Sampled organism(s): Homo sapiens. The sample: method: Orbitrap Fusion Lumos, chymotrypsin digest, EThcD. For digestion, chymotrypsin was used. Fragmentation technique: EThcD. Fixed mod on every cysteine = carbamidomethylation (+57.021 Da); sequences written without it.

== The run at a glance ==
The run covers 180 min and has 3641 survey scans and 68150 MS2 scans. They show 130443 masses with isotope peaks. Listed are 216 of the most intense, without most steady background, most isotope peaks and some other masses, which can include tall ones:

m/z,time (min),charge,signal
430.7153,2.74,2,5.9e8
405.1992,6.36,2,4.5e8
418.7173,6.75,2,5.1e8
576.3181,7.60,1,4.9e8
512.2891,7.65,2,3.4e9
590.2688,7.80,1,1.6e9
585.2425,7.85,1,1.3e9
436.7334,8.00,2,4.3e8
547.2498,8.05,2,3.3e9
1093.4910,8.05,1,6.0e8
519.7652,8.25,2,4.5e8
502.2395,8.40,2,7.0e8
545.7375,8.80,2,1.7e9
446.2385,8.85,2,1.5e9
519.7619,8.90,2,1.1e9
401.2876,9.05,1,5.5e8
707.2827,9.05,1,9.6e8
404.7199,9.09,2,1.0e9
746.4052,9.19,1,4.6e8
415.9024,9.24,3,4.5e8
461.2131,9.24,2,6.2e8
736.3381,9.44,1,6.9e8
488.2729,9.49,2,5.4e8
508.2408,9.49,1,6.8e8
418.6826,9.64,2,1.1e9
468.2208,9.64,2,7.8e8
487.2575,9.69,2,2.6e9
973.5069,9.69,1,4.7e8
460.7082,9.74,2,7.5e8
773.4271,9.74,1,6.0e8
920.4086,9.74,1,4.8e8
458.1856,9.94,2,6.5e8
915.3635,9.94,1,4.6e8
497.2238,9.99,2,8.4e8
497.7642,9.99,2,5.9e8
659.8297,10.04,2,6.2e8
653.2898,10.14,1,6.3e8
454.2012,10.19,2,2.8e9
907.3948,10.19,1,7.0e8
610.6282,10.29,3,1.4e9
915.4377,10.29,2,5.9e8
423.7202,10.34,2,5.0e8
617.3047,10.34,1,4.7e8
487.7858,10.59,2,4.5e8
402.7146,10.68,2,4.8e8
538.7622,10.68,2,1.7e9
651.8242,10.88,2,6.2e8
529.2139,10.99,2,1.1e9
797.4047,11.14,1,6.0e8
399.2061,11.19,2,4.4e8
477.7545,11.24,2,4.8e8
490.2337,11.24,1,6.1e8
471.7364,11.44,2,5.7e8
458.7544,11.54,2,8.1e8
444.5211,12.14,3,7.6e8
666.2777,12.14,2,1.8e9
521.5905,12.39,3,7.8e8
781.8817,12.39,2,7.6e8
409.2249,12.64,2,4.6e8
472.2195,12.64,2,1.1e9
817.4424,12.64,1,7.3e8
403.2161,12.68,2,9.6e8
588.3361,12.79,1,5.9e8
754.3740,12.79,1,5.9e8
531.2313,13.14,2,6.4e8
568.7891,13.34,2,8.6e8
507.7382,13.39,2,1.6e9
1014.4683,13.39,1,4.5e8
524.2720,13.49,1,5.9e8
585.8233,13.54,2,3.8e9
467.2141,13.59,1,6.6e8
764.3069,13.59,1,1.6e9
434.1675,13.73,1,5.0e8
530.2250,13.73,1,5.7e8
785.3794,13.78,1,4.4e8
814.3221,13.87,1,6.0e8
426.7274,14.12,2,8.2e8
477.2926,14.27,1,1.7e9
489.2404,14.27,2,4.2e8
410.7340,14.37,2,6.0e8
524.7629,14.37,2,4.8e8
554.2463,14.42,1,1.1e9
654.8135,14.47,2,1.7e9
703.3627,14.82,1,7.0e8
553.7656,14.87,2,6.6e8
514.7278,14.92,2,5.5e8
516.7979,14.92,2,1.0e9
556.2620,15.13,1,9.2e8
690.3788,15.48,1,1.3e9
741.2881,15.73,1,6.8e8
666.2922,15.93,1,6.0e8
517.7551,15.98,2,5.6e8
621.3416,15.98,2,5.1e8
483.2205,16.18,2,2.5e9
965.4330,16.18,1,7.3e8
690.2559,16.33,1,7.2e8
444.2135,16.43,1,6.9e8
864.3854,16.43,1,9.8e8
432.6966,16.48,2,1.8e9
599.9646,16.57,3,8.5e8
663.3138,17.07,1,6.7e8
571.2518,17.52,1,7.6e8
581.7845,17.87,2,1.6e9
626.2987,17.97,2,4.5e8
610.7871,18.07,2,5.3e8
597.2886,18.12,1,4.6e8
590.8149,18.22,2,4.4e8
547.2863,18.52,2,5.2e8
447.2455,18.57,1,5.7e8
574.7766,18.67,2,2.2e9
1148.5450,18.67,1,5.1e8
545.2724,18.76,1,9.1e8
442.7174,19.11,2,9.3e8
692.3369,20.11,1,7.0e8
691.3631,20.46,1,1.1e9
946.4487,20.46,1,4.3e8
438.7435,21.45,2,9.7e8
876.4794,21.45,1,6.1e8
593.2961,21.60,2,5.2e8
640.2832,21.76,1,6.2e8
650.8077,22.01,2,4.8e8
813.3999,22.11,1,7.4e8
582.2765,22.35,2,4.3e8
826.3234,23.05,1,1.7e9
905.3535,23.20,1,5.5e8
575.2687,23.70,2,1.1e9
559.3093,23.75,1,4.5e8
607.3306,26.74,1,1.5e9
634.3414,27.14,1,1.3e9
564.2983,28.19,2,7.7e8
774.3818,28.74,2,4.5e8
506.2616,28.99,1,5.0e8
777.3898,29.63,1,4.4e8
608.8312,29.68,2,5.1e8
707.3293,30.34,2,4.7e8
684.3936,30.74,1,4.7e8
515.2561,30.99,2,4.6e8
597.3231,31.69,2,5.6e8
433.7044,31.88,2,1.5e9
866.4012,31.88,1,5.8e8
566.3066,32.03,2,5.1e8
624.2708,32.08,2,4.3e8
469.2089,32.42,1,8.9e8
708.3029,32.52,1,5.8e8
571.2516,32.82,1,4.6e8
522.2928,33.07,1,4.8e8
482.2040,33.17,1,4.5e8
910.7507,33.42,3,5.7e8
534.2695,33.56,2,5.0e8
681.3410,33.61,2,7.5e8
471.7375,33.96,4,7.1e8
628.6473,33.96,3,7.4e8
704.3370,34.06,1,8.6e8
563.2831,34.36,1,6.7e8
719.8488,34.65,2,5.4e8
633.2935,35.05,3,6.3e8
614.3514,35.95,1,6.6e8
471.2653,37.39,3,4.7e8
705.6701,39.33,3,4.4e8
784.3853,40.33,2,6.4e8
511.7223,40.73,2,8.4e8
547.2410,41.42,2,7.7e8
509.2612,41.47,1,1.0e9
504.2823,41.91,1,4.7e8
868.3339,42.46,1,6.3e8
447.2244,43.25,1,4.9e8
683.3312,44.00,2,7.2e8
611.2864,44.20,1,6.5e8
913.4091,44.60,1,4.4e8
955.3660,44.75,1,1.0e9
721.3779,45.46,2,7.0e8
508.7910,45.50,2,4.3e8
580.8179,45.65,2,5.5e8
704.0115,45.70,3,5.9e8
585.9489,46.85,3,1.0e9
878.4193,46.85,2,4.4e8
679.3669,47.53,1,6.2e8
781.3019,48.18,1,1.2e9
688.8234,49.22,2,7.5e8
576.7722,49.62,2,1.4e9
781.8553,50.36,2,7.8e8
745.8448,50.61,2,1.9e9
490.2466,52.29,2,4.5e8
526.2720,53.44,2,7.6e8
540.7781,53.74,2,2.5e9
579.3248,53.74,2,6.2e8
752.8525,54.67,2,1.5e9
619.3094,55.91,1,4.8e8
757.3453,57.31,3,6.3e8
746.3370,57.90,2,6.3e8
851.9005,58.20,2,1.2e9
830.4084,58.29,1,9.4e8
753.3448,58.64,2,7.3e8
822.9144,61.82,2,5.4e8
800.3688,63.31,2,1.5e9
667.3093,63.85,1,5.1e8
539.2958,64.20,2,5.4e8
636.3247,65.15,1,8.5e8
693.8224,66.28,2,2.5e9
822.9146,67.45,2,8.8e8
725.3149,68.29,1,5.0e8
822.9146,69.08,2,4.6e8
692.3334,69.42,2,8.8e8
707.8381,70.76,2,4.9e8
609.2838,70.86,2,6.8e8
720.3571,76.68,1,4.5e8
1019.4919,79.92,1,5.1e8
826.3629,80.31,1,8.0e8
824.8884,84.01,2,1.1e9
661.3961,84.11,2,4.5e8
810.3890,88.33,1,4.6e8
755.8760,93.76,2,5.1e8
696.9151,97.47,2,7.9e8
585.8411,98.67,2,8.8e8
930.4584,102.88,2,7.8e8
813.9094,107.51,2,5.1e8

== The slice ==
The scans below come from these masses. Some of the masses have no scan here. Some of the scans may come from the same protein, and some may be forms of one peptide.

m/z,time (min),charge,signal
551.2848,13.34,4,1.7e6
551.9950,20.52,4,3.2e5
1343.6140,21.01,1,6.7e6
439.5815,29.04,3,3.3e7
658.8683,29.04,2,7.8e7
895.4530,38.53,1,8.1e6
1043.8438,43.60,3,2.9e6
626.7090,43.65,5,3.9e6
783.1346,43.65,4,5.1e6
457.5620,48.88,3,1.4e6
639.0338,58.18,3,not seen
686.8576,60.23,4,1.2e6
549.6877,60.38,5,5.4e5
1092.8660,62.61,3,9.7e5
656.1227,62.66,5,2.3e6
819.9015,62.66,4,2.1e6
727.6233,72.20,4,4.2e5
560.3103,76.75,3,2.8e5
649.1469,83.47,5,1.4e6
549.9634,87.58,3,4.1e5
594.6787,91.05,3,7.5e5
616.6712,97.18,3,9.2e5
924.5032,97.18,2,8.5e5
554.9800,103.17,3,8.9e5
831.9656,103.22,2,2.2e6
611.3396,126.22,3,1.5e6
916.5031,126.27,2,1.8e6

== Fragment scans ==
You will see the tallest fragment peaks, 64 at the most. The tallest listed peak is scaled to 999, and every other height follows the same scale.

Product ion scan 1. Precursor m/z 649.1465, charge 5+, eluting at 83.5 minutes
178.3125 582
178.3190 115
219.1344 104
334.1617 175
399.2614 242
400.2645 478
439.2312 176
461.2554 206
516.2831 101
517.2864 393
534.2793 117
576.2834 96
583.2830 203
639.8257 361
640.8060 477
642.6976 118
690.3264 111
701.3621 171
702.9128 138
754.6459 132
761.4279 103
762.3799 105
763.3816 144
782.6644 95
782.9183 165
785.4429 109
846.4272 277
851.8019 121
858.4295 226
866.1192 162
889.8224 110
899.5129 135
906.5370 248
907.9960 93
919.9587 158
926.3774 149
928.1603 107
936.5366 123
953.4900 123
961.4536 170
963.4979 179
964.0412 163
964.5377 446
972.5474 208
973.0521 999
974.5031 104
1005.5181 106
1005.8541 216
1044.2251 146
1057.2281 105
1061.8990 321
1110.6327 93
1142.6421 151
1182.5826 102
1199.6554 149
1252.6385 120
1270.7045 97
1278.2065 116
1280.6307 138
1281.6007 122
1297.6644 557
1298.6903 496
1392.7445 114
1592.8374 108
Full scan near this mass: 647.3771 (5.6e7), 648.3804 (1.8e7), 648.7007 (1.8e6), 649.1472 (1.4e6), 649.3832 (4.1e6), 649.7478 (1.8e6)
Sequence: IVACDNRDQRRDPPQYPVVPVHLDRII (medium)
Labelled peaks:
mz,ion
702.9128,z12++
761.4279,z19+++
851.8019,z21+++
889.8224,z22+++
928.1603,z23+++
461.2554,c4
576.2834,c5
690.3264,c6
846.4272,c7
961.4536,c8
701.3621,c11++
919.9587,c15++
953.4900,c24+++
1005.5181,c25+++
1005.8541,c25+++ isotope

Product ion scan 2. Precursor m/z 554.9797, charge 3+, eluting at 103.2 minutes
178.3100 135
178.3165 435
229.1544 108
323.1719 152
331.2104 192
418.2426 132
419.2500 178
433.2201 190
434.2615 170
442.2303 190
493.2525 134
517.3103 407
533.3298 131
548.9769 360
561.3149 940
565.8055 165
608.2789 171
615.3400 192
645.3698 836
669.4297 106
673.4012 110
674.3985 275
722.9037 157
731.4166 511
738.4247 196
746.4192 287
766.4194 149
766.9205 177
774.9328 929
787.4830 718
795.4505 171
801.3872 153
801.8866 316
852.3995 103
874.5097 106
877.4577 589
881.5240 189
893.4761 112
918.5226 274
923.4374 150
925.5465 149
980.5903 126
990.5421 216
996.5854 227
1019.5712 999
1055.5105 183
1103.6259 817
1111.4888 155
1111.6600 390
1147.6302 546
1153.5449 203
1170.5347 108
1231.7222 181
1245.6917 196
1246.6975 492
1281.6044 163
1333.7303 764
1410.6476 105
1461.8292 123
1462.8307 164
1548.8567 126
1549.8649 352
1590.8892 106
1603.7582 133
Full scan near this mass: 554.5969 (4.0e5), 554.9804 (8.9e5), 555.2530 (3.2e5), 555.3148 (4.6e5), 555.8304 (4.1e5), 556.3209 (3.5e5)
Sequence: GNFPKLIMTQVSKSL (high)
Labelled peaks:
mz,ion
434.2615,y4
533.3298,y5
893.4761,y8
331.2104,z3
418.2426,z4
517.3103,z5
645.3698,z6
746.4192,z7
877.4577,z8
990.5421,z9
1103.6259,z10
1231.7222,z11
738.4247,z13++
795.4505,z14++
565.8055,b10++
615.3400,b11++
722.9037,b13++
766.4194,b14++
433.2201,c4
561.3149,c5
674.3985,c6
787.4830,c7
918.5226,c8
1019.5712,c9
1147.6302,c10
1246.6975,c11
1333.7303,c12
1461.8292,c13
731.4166,c13++
1548.8567,c14
774.9328,c14++
419.2500,z4+H
1590.8892,z14+H
1245.6917,c11-H
548.9769,p-H2O+++
766.9205,b14++ isotope
1462.8307,c13 isotope

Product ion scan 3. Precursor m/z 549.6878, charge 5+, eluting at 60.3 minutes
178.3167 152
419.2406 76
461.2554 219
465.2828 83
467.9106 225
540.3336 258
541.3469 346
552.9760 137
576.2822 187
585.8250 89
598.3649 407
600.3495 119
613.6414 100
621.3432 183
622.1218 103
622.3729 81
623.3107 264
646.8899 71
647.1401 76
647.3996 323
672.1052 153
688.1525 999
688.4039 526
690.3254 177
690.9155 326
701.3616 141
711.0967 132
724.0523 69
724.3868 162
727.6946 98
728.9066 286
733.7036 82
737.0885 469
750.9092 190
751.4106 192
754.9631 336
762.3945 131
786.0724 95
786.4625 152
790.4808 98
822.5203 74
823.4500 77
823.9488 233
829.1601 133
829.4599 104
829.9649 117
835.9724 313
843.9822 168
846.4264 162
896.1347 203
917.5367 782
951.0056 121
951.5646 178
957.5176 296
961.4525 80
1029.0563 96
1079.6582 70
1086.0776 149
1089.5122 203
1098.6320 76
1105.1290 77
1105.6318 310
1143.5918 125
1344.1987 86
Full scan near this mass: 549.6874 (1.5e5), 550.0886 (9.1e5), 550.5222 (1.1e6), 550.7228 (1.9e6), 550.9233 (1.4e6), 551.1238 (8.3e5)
Sequence: IVACDNRDQRRDPPQYPVVPVHL (high)
Labelled peaks:
mz,ion
465.2828,y4
647.3996,z6
750.9092,z13++
552.9760,z14+++
724.0523,z18+++
762.3945,z19+++
727.6946,b18+++
461.2554,c4
576.2822,c5
690.3254,c6
846.4264,c7
961.4525,c8
1089.5122,c9
623.3107,c10++
701.3616,c11++
467.9106,c11+++
613.6414,c15+++
724.3868,z18+++ isotope
751.4106,z13++ isotope

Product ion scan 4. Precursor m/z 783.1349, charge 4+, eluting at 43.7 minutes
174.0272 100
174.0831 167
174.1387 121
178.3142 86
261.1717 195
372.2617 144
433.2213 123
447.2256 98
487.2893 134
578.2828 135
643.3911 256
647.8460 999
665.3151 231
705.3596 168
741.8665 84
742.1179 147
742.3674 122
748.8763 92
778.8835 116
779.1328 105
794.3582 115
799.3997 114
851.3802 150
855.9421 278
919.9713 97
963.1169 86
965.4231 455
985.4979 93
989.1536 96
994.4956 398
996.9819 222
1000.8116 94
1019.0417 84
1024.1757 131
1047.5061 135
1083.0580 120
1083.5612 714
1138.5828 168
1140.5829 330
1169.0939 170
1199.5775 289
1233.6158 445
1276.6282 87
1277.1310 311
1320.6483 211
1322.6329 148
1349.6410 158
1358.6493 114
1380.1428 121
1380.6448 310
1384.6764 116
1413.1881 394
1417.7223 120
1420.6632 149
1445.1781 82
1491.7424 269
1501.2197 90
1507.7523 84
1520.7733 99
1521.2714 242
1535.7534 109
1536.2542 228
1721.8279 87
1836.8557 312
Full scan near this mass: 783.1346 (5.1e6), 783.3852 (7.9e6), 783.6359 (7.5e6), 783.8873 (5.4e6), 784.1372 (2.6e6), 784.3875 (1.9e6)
Sequence: IIQDRCPHTRDSTIQVVENGESSQGRF (high)
Labelled peaks:
mz,ion
578.2828,z5
665.3151,z6
794.3582,z7
851.3802,z8
965.4231,z9
1420.6632,z13
1721.8279,z16
1836.8557,z17
996.9819,z18++
1047.5061,z19++
1322.6329,z23++
1380.1428,z24++
963.1169,z25+++
1000.8116,z26+++
372.2617,c3
487.2893,c4
643.3911,c5
1138.5828,c9
647.8460,c10++
705.3596,c11++
748.8763,c12++
799.3997,c13++
855.9421,c14++
919.9713,c15++
1019.0417,c17++
1083.5612,c18++
1140.5829,c19++
1169.0939,c20++
1233.6158,c21++
1277.1310,c22++
1320.6483,c23++
1384.6764,c24++
1413.1881,c25++
994.4956,c26+++
433.2213,b7-H2O++
778.8835,p-NH3++++
779.1328,p-NH3++++ isotope
1380.6448,z24++ isotope

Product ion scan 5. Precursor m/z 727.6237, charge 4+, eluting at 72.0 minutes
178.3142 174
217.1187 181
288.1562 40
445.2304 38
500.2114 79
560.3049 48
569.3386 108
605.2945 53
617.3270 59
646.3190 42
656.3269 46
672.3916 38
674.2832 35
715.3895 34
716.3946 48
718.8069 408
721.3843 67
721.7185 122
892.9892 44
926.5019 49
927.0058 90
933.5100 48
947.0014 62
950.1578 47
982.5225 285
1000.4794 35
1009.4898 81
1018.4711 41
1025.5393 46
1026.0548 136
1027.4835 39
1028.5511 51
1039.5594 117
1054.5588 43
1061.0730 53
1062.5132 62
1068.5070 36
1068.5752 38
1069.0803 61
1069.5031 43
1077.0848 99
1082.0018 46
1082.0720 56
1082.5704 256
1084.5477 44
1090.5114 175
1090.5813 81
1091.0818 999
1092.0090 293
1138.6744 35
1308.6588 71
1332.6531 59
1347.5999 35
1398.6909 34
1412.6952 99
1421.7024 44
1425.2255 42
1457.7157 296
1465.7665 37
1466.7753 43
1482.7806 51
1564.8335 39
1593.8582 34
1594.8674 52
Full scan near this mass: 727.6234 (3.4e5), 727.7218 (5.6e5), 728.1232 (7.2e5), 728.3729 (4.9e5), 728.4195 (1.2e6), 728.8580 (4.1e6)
Sequence: YIVACDNRDQRRDPPQYPVVPVHL (low)
Labelled peaks:
mz,ion
892.9892,z15++
1028.5511,z17++
1009.4898,c8

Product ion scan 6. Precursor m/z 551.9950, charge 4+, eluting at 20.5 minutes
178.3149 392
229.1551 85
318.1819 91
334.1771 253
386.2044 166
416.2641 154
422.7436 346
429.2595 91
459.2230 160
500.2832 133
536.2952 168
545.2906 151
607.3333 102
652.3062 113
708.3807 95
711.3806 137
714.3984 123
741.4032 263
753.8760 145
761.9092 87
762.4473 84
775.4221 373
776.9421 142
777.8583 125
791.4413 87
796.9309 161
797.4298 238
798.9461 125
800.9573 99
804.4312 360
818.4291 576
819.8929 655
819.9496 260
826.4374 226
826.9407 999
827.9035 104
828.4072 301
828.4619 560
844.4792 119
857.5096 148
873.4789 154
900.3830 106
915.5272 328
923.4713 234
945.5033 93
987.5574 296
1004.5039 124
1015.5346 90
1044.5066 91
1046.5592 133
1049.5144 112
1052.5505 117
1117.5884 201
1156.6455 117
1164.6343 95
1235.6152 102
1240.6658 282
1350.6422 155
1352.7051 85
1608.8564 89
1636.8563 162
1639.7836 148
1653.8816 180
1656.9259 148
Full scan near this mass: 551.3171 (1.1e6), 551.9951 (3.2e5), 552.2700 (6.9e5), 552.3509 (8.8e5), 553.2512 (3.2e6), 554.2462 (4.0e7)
Sequence: LCDTMNEKCKPTCSGTRF (low)
Labelled peaks:
mz,ion
900.3830,c15++

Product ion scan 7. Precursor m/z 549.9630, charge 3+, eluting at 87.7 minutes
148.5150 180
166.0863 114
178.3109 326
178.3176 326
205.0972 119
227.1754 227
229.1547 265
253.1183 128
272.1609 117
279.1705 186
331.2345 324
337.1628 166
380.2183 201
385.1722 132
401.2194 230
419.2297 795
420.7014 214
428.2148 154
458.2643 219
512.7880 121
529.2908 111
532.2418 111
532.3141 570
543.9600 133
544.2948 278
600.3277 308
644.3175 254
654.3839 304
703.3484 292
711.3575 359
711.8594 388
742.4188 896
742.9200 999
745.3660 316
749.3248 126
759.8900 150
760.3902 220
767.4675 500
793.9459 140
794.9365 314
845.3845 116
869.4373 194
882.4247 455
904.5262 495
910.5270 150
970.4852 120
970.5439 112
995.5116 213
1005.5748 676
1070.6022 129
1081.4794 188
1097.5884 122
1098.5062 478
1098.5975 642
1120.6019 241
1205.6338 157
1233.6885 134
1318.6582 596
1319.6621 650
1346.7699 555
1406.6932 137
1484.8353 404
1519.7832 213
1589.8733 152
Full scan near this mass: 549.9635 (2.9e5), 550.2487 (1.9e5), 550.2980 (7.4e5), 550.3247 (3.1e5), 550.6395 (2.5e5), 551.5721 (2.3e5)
Sequence: LLSEPPLHTDIIHY (high)
Labelled peaks:
mz,ion
1205.6338,y10
711.3575,y12++
529.2908,z4
644.3175,z5
745.3660,z6
882.4247,z7
995.5116,z8
1318.6582,z11
703.3484,z12++
759.8900,z13++
227.1754,b2
331.2345,c3
654.3839,c6
767.4675,c7
904.5262,c8
1005.5748,c9
1120.6019,c10
1233.6885,c11
1346.7699,c12
742.4188,c13++
1319.6621,z11+H
1406.6932,z12+H
1519.7832,z13+H
970.5439,b9-H2O
543.9600,p-H2O+++
711.8594,y12++ isotope
742.9200,c13++ isotope
760.3902,z13++ isotope

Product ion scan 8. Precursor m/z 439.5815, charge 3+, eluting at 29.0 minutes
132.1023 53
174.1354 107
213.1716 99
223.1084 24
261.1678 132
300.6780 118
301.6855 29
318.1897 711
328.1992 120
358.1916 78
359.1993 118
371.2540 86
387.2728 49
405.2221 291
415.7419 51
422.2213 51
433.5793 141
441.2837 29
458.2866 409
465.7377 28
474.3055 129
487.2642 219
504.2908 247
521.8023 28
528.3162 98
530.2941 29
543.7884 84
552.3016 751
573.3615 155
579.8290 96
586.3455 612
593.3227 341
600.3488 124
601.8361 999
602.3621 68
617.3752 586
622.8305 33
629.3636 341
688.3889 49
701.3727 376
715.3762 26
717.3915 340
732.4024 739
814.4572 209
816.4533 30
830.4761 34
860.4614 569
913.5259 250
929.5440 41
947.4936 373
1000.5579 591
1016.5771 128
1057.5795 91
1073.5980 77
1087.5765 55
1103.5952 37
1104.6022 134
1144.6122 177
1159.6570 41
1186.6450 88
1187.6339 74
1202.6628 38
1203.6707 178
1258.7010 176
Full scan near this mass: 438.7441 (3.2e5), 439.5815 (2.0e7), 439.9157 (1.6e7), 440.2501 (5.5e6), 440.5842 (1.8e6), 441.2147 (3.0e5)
Sequence: RSGSVIDQSRVL (high)
Labelled peaks:
mz,ion
132.1023,y1
387.2728,y3
474.3055,y4
602.3621,y5
301.6855,y5++
717.3915,y6
359.1993,y6++
830.4761,y7
415.7419,y7++
929.5440,y8
1016.5771,y9
1073.5980,y10
371.2540,z3
458.2866,z4
586.3455,z5
701.3727,z6
814.4572,z7
913.5259,z8
1000.5579,z9
1057.5795,z10
1144.6122,z11
487.2642,b5
600.3488,b6
300.6780,b6++
715.3762,b7
358.1916,b7++
422.2213,b8++
465.7377,b9++
543.7884,b10++
593.3227,b11++
174.1354,c1
261.1678,c2
318.1897,c3
405.2221,c4
504.2908,c5
617.3752,c6
732.4024,c7
860.4614,c8
947.4936,c9
1103.5952,c10
552.3016,c10++
1202.6628,c11
601.8361,c11++
433.5793,p-H2O+++

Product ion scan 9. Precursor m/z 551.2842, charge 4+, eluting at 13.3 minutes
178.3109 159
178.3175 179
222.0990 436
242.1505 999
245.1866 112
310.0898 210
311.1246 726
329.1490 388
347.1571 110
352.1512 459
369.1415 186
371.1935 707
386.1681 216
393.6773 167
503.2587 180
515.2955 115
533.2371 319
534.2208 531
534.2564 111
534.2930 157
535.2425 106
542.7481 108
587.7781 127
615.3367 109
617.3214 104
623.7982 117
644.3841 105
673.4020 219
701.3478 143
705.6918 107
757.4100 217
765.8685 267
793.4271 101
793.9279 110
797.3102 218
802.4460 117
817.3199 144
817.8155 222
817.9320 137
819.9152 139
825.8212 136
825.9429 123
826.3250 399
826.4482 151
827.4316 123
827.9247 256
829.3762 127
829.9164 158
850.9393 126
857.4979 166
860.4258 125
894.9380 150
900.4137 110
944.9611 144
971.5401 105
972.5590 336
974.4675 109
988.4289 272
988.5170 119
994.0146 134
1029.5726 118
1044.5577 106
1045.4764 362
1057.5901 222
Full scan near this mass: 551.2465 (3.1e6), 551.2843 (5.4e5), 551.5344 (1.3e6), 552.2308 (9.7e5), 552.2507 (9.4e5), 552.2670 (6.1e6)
Sequence: AEERDRAEAEAREKETKAL (high)
Labelled peaks:
mz,ion
673.4020,z6
802.4460,z7
515.2955,z9++
615.3367,z11++
793.4271,z14++
850.9393,z15++
705.6918,z18+++
347.1571,c3
503.2587,c4
974.4675,c8
587.7781,c10++
701.3478,c12++
765.8685,c13++
829.9164,c14++
944.9611,c16++
793.9279,z14++ isotope

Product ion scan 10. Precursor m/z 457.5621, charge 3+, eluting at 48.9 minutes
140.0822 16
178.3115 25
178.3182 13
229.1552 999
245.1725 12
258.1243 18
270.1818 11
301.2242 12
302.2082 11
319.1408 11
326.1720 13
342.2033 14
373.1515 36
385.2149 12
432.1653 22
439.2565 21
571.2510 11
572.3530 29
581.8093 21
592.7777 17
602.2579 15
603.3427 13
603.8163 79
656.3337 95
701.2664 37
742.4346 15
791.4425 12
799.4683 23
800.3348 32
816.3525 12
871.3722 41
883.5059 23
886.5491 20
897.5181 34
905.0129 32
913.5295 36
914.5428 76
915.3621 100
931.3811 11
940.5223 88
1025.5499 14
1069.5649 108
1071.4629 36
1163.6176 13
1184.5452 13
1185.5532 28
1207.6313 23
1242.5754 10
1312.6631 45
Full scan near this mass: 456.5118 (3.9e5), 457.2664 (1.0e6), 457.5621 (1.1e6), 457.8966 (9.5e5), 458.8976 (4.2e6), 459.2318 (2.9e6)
Sequence: IGLRDVDPGEHY (high)
Labelled peaks:
mz,ion
319.1408,y2
602.2579,y5
816.3525,y7
931.3811,y8
432.1653,z3
701.2664,z6
800.3348,z7
915.3621,z8
1071.4629,z9
1184.5452,z10
592.7777,z10++
385.2149,b7++
301.2242,c3
572.3530,c5
883.5059,c8
940.5223,c9
1069.5649,c10
603.8163,c11++
1185.5532,z10+H
1242.5754,z11+H

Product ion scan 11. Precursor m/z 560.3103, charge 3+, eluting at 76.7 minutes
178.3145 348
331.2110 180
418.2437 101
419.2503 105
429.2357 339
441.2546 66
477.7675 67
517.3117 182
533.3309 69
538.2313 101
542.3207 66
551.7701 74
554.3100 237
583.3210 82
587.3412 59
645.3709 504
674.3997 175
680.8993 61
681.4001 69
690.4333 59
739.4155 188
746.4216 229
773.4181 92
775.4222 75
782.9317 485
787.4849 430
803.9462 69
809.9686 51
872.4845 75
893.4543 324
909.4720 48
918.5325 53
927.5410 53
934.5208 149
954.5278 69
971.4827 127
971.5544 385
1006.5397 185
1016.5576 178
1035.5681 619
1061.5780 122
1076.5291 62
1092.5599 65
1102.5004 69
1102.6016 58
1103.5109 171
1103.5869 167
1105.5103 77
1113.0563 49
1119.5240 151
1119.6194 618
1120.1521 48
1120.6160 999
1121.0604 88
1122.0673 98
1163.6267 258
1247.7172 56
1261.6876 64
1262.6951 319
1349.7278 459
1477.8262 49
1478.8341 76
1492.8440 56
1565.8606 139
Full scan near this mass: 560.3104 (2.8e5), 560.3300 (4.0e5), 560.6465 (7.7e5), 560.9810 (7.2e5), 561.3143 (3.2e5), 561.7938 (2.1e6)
Relative to scan 2, this peptide measures about 15.99 Da heavier. The peaks in common include that scan's c6, c7, y5, z3, z4, z5, z6 and z7. Shifted by that mass: that scan's c8 to 934.5208, c9 to 1035.5681, c10 to 1163.6267, c11 to 1262.6951, c12 to 1349.7278.
Sequence: GNFPKLIM(+15.99)TQVSKSL (high)
Labelled peaks:
mz,ion
533.3309,y5
909.4720,y8
680.8993,y12++
331.2110,z3
418.2437,z4
517.3117,z5
645.3709,z6
746.4216,z7
893.4543,z8
1006.5397,z9
1119.6194,z10
1247.7172,z11
674.3997,c6
787.4849,c7
934.5208,c8
1035.5681,c9
1163.6267,c10
1262.6951,c11
1349.7278,c12
1477.8262,c13
739.4155,c13++
782.9317,c14++
419.2503,z4+H
1492.8440,z13+H
1261.6876,c11-H
554.3100,p-H2O+++
681.4001,y12++ isotope
1478.8341,c13 isotope

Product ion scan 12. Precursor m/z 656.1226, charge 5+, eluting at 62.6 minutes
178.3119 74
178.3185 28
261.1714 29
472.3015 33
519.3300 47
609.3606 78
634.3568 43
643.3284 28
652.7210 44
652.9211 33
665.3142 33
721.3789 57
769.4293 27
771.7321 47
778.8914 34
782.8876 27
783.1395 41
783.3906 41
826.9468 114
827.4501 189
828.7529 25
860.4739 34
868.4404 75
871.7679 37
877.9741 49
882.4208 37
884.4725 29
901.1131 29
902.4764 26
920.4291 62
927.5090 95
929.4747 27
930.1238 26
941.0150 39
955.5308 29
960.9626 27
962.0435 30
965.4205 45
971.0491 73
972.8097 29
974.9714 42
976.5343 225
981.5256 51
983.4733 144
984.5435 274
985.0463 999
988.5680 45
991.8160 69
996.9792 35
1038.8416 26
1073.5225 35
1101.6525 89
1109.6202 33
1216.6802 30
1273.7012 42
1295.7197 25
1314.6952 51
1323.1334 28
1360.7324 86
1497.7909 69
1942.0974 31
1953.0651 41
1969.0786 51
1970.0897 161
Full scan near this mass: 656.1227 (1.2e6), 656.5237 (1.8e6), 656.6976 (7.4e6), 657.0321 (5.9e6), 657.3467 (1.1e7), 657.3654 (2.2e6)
Relative to scan 4, this peptide measures about 147.07 Da heavier. The peaks in common include that scan's z6, z9 and z18++. Shifted by that mass, divided by the ion's charge: that scan's c3 to 519.3300 (c4 here), c4 to 634.3568 (c5 here), c10++ to 721.3789 (c11++ here), c11++ to 778.8914 (c12++ here), c14++ to 929.4747 (c15++ here).
Sequence: FIIQDRCPHTRDSTIQVVENGESSQGRF (fairly high)
Labelled peaks:
mz,ion
665.3142,z6
965.4205,z9
996.9792,z18++
920.4291,z24+++
519.3300,c4
634.3568,c5
643.3284,c10++
721.3789,c11++
778.8914,c12++
929.4747,c15++
771.7321,c19+++
828.7529,c21+++
871.7679,c22+++
652.7210,p-NH3^5
652.9211,p-NH3^5 isotope

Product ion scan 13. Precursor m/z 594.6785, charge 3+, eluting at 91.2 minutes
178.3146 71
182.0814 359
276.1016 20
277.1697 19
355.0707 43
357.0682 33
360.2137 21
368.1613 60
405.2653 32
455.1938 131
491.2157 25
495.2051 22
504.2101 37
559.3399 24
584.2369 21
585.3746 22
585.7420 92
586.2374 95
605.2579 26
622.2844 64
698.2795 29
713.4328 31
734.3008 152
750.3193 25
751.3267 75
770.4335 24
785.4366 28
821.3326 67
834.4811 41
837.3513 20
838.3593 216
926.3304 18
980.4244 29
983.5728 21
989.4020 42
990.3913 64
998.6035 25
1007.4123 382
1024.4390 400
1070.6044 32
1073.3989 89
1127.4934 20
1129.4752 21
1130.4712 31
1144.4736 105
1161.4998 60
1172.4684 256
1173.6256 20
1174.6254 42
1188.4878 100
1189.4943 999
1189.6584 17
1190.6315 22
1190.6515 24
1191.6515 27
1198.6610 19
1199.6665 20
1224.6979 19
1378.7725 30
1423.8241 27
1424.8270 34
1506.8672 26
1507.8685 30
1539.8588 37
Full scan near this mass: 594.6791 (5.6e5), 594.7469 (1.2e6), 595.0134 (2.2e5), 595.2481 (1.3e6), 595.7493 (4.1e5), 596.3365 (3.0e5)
Sequence: KMKGPEPVVSQIIDKL (fairly high)
Labelled peaks:
mz,ion
585.3746,z5
713.4328,z6
998.6035,z9
1224.6979,z11
1378.7725,z13
1506.8672,z14
277.1697,c2
405.2653,c3
559.3399,c5
785.4366,c7
983.5728,c9
1070.6044,c10
1198.6610,c11
1424.8270,c13
1539.8588,c14
770.4335,c14++
834.4811,c15++
360.2137,z3+H
1507.8685,z14+H
1423.8241,c13-H
1199.6665,c11 isotope

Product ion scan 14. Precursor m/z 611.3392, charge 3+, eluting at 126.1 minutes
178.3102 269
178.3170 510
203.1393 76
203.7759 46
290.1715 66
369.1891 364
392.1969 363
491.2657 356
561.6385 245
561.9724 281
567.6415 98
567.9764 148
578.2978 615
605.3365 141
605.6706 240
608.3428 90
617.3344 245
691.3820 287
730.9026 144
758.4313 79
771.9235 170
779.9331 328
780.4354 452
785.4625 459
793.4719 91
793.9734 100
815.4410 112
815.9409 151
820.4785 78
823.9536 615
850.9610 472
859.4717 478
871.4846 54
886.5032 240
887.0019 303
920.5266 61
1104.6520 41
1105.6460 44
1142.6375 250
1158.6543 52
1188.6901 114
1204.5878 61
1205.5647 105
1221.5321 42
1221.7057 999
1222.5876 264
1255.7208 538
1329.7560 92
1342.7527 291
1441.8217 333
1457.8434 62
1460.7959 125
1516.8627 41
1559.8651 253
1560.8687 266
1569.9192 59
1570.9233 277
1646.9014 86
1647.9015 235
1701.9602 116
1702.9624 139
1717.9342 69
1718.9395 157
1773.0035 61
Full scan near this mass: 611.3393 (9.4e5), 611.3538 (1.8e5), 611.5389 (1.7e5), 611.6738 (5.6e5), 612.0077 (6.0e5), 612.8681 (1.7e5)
Sequence: DMKVSLKTALQPMVSAL (high)
Labelled peaks:
mz,ion
203.1393,y2
290.1715,y3
617.3344,y6
1158.6543,y11
1457.8434,y14
793.4719,y15++
1142.6375,z11
1255.7208,z12
1342.7527,z13
1441.8217,z14
1569.9192,z15
785.4625,z15++
608.3428,b11++
771.9235,b14++
815.4410,b15++
850.9610,b16++
392.1969,c3
491.2657,c4
578.2978,c5
691.3820,c6
920.5266,c8
1104.6520,c10
1329.7560,c12
1460.7959,c13
730.9026,c13++
1559.8651,c14
780.4354,c14++
1646.9014,c15
823.9536,c15++
1717.9342,c16
859.4717,c16++
1570.9233,z15+H
1701.9602,z16+H
605.3365,p-H2O+++
605.6706,p-H2O+++ isotope
793.9734,y15++ isotope
815.9409,b15++ isotope
1105.6460,c10 isotope
1560.8687,c14 isotope
1702.9624,z16+H isotope

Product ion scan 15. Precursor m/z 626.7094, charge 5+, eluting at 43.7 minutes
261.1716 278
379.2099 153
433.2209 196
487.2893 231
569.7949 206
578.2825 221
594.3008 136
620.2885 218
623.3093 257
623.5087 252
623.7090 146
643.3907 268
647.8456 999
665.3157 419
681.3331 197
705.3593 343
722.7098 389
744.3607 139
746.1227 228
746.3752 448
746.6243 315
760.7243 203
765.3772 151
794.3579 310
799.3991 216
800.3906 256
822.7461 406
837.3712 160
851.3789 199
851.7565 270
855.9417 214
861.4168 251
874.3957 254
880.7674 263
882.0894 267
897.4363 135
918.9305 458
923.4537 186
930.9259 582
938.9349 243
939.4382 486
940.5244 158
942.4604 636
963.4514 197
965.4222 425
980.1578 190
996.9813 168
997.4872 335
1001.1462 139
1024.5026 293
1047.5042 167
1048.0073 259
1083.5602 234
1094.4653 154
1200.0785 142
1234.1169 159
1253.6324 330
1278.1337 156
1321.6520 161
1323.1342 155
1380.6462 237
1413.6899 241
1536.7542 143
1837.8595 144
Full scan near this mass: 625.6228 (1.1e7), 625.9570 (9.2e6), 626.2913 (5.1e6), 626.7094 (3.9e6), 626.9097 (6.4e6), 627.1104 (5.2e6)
The same neutral mass as scan 4, at another charge and at about the same time. The peaks in common include scan 4's c18++, z5, z6, z7, z8, z9, z18++ and z19++.
Sequence: IIQDRCPHTRDSTIQVVENGESSQGRF (high)
Labelled peaks:
mz,ion
379.2099,y3
594.3008,y5
681.3331,y6
578.2825,z5
665.3157,z6
794.3579,z7
851.3789,z8
965.4222,z9
1094.4653,z10
861.4168,z16++
918.9305,z17++
996.9813,z18++
1047.5042,z19++
744.3607,z20+++
882.0894,z23+++
487.2893,c4
643.3907,c5
569.7949,c9++
647.8456,c10++
705.3593,c11++
799.3991,c13++
855.9417,c14++
1083.5602,c18++
722.7098,c18+++
760.7243,c19+++
822.7461,c21+++
851.7565,c22+++
880.7674,c23+++
923.4537,c24+++
942.4604,c25+++
1837.8595,z17+H
433.2209,b7-H2O++
623.3093,p-NH3^5
623.5087,p-NH3^5 isotope
623.7090,p-NH3^5 2nd isotope
997.4872,z18++ isotope
1048.0073,z19++ isotope

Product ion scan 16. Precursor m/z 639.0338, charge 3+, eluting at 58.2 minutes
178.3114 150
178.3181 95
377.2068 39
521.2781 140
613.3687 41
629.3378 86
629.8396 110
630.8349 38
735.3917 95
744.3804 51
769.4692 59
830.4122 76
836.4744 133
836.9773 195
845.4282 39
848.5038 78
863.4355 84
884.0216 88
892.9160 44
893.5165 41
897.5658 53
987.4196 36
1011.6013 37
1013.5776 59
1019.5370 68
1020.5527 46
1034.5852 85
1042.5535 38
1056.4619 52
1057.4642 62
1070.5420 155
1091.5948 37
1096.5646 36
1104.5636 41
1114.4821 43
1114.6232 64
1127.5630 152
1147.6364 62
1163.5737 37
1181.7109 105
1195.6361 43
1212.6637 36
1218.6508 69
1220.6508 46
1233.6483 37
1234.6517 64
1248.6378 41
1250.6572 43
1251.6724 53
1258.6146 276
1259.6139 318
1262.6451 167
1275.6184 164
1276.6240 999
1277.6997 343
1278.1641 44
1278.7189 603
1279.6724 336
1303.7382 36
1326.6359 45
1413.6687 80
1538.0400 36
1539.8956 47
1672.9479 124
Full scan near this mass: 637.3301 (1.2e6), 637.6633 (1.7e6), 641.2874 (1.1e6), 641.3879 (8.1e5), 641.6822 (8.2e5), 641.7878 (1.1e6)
Sequence: NLGPITRKGVQATVSRAF (fairly high)
Labelled peaks:
mz,ion
377.2068,z3
735.3917,z7
1019.5370,z10
1147.6364,z11
1303.7382,z12
836.4744,z16++
613.3687,c6
769.4692,c7
897.5658,c8
1181.7109,c11
1539.8956,c15
848.5038,c16++
884.0216,c17++
1020.5527,z10+H
1672.9479,z16+H
836.9773,z16++ isotope

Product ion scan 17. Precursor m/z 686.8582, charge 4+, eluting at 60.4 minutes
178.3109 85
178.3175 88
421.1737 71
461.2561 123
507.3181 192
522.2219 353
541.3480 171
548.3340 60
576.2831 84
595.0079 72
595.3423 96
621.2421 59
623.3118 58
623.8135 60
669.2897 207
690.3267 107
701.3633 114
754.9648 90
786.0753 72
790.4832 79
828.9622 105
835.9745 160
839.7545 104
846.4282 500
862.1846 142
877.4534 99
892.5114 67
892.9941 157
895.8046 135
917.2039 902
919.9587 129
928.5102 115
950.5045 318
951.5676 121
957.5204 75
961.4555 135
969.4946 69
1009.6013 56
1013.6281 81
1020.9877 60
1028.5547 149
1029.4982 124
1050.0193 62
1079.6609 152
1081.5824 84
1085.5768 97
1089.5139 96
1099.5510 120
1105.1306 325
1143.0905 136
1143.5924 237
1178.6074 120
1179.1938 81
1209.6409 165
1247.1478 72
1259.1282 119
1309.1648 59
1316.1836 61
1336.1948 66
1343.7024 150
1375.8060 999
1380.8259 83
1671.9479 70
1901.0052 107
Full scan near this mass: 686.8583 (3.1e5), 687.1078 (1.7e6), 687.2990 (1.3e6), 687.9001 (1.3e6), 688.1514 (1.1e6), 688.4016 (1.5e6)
Same neutral mass as scan 3, in a different charge state and at about the same time. Shared peaks include that scan's c4, c5, c6, c7, c8, c9, c10++ and c11++.
Sequence: IVACDNRDQRRDPPQYPVVPVHL (high)
Labelled peaks:
mz,ion
548.3340,z5
828.9622,z14++
892.9941,z15++
950.5045,z16++
1028.5547,z17++
1085.5768,z18++
1143.0905,z19++
461.2561,c4
576.2831,c5
690.3267,c6
846.4282,c7
961.4555,c8
1089.5139,c9
623.3118,c10++
701.3633,c11++
919.9587,c15++
1050.0193,c17++
1099.5510,c18++
1247.1478,c21++
877.4534,c22+++
1343.7024,y12-NH3
1901.0052,z16+H
623.8135,c10++ isotope
1143.5924,z19++ isotope

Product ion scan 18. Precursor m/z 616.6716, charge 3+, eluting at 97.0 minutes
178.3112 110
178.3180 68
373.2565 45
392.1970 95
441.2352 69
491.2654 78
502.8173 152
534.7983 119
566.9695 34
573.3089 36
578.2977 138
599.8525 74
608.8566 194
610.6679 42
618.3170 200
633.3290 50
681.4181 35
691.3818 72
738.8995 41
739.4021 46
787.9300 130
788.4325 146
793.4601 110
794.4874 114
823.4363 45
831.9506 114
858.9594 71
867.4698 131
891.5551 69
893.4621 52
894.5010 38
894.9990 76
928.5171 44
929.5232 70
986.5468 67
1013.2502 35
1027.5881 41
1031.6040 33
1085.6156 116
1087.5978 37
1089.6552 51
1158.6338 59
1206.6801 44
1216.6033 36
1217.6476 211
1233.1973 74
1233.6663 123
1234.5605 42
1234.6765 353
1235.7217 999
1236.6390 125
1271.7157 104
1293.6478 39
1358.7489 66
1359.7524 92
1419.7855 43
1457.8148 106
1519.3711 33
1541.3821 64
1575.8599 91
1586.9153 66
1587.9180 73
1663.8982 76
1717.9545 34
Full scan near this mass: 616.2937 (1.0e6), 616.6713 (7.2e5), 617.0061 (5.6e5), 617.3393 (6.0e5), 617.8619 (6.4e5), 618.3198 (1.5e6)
Against scan 14, the neutral mass is about 16.00 Da heavier. Shared peaks include scan 14's c3, c4, c5 and c6. Moved by the same mass, divided by the ion's charge: scan 14's b15++ to 823.4363, b16++ to 858.9594, c13++ to 738.8995, c14 to 1575.8599, c14++ to 788.4325.
Sequence: DMKVSLKTALQPM(+15.99)VSAL (high)
Labelled peaks:
mz,ion
633.3290,y6
1158.6338,z11
1271.7157,z12
1358.7489,z13
1457.8148,z14
793.4601,z15++
823.4363,b15++
858.9594,b16++
392.1970,c3
491.2654,c4
578.2977,c5
691.3818,c6
738.8995,c13++
1575.8599,c14
788.4325,c14++
831.9506,c15++
867.4698,c16++
618.3170,z6+H
1359.7524,z13+H
1586.9153,z15+H
1717.9545,z16+H
610.6679,p-H2O+++
739.4021,c13++ isotope
1587.9180,z15+H isotope

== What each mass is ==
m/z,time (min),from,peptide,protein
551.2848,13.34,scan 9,AEERDRAEAEAREKETKAL,MYH9 (or a close relative)
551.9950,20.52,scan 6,LCDTMNEKCKPTCSGTRF (uncertain),"UMOD, if the peptide is right"
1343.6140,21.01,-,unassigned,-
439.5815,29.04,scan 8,RSGSVIDQSRVL,UMOD
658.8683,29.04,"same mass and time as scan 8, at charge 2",RSGSVIDQSRVL,UMOD
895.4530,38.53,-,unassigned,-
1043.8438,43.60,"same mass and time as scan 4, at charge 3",IIQDRCPHTRDSTIQVVENGESSQGRF,UMOD
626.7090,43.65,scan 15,IIQDRCPHTRDSTIQVVENGESSQGRF,UMOD
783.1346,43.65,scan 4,IIQDRCPHTRDSTIQVVENGESSQGRF,UMOD
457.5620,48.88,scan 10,IGLRDVDPGEHY,ARG1
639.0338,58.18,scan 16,NLGPITRKGVQATVSRAF,UMOD
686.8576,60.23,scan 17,IVACDNRDQRRDPPQYPVVPVHL,RNASE2
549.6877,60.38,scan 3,IVACDNRDQRRDPPQYPVVPVHL,RNASE2
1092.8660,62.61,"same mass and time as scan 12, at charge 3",FIIQDRCPHTRDSTIQVVENGESSQGRF,UMOD
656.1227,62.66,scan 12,FIIQDRCPHTRDSTIQVVENGESSQGRF,UMOD
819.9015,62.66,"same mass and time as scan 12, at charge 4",FIIQDRCPHTRDSTIQVVENGESSQGRF,UMOD
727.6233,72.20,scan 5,YIVACDNRDQRRDPPQYPVVPVHL (uncertain),"RNASE2, if the peptide is right"
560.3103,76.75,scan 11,GNFPKLIM(+15.99)TQVSKSL,GPC3
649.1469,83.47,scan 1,IVACDNRDQRRDPPQYPVVPVHLDRII (uncertain),"RNASE2, if the peptide is right"
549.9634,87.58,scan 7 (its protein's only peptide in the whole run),LLSEPPLHTDIIHY,CACHD1 (rests on one peptide)
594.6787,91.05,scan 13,KMKGPEPVVSQIIDKL,GPC3
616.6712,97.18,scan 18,DMKVSLKTALQPM(+15.99)VSAL,UMOD
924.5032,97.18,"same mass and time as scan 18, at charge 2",DMKVSLKTALQPM(+15.99)VSAL,UMOD
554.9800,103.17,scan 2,GNFPKLIMTQVSKSL,GPC3
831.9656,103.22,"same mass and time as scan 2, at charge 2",GNFPKLIMTQVSKSL,GPC3
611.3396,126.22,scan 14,DMKVSLKTALQPMVSAL,UMOD
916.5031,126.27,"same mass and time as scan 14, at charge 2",DMKVSLKTALQPMVSAL,UMOD

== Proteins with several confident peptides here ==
- Scans 2, 11 and 13: 2 peptides of Glypican-3 (GPC3, P51654). These scans cover residues 209-223 and 451-466 of its 580 residues.
- Scans 4, 8, 12, 14, 15, 16 and 18: 5 peptides of Uromodulin (UMOD, P07911). These scans cover residues 430-446, 521-548 and 588-617 of its 640 residues. Scan 6 may belong here too.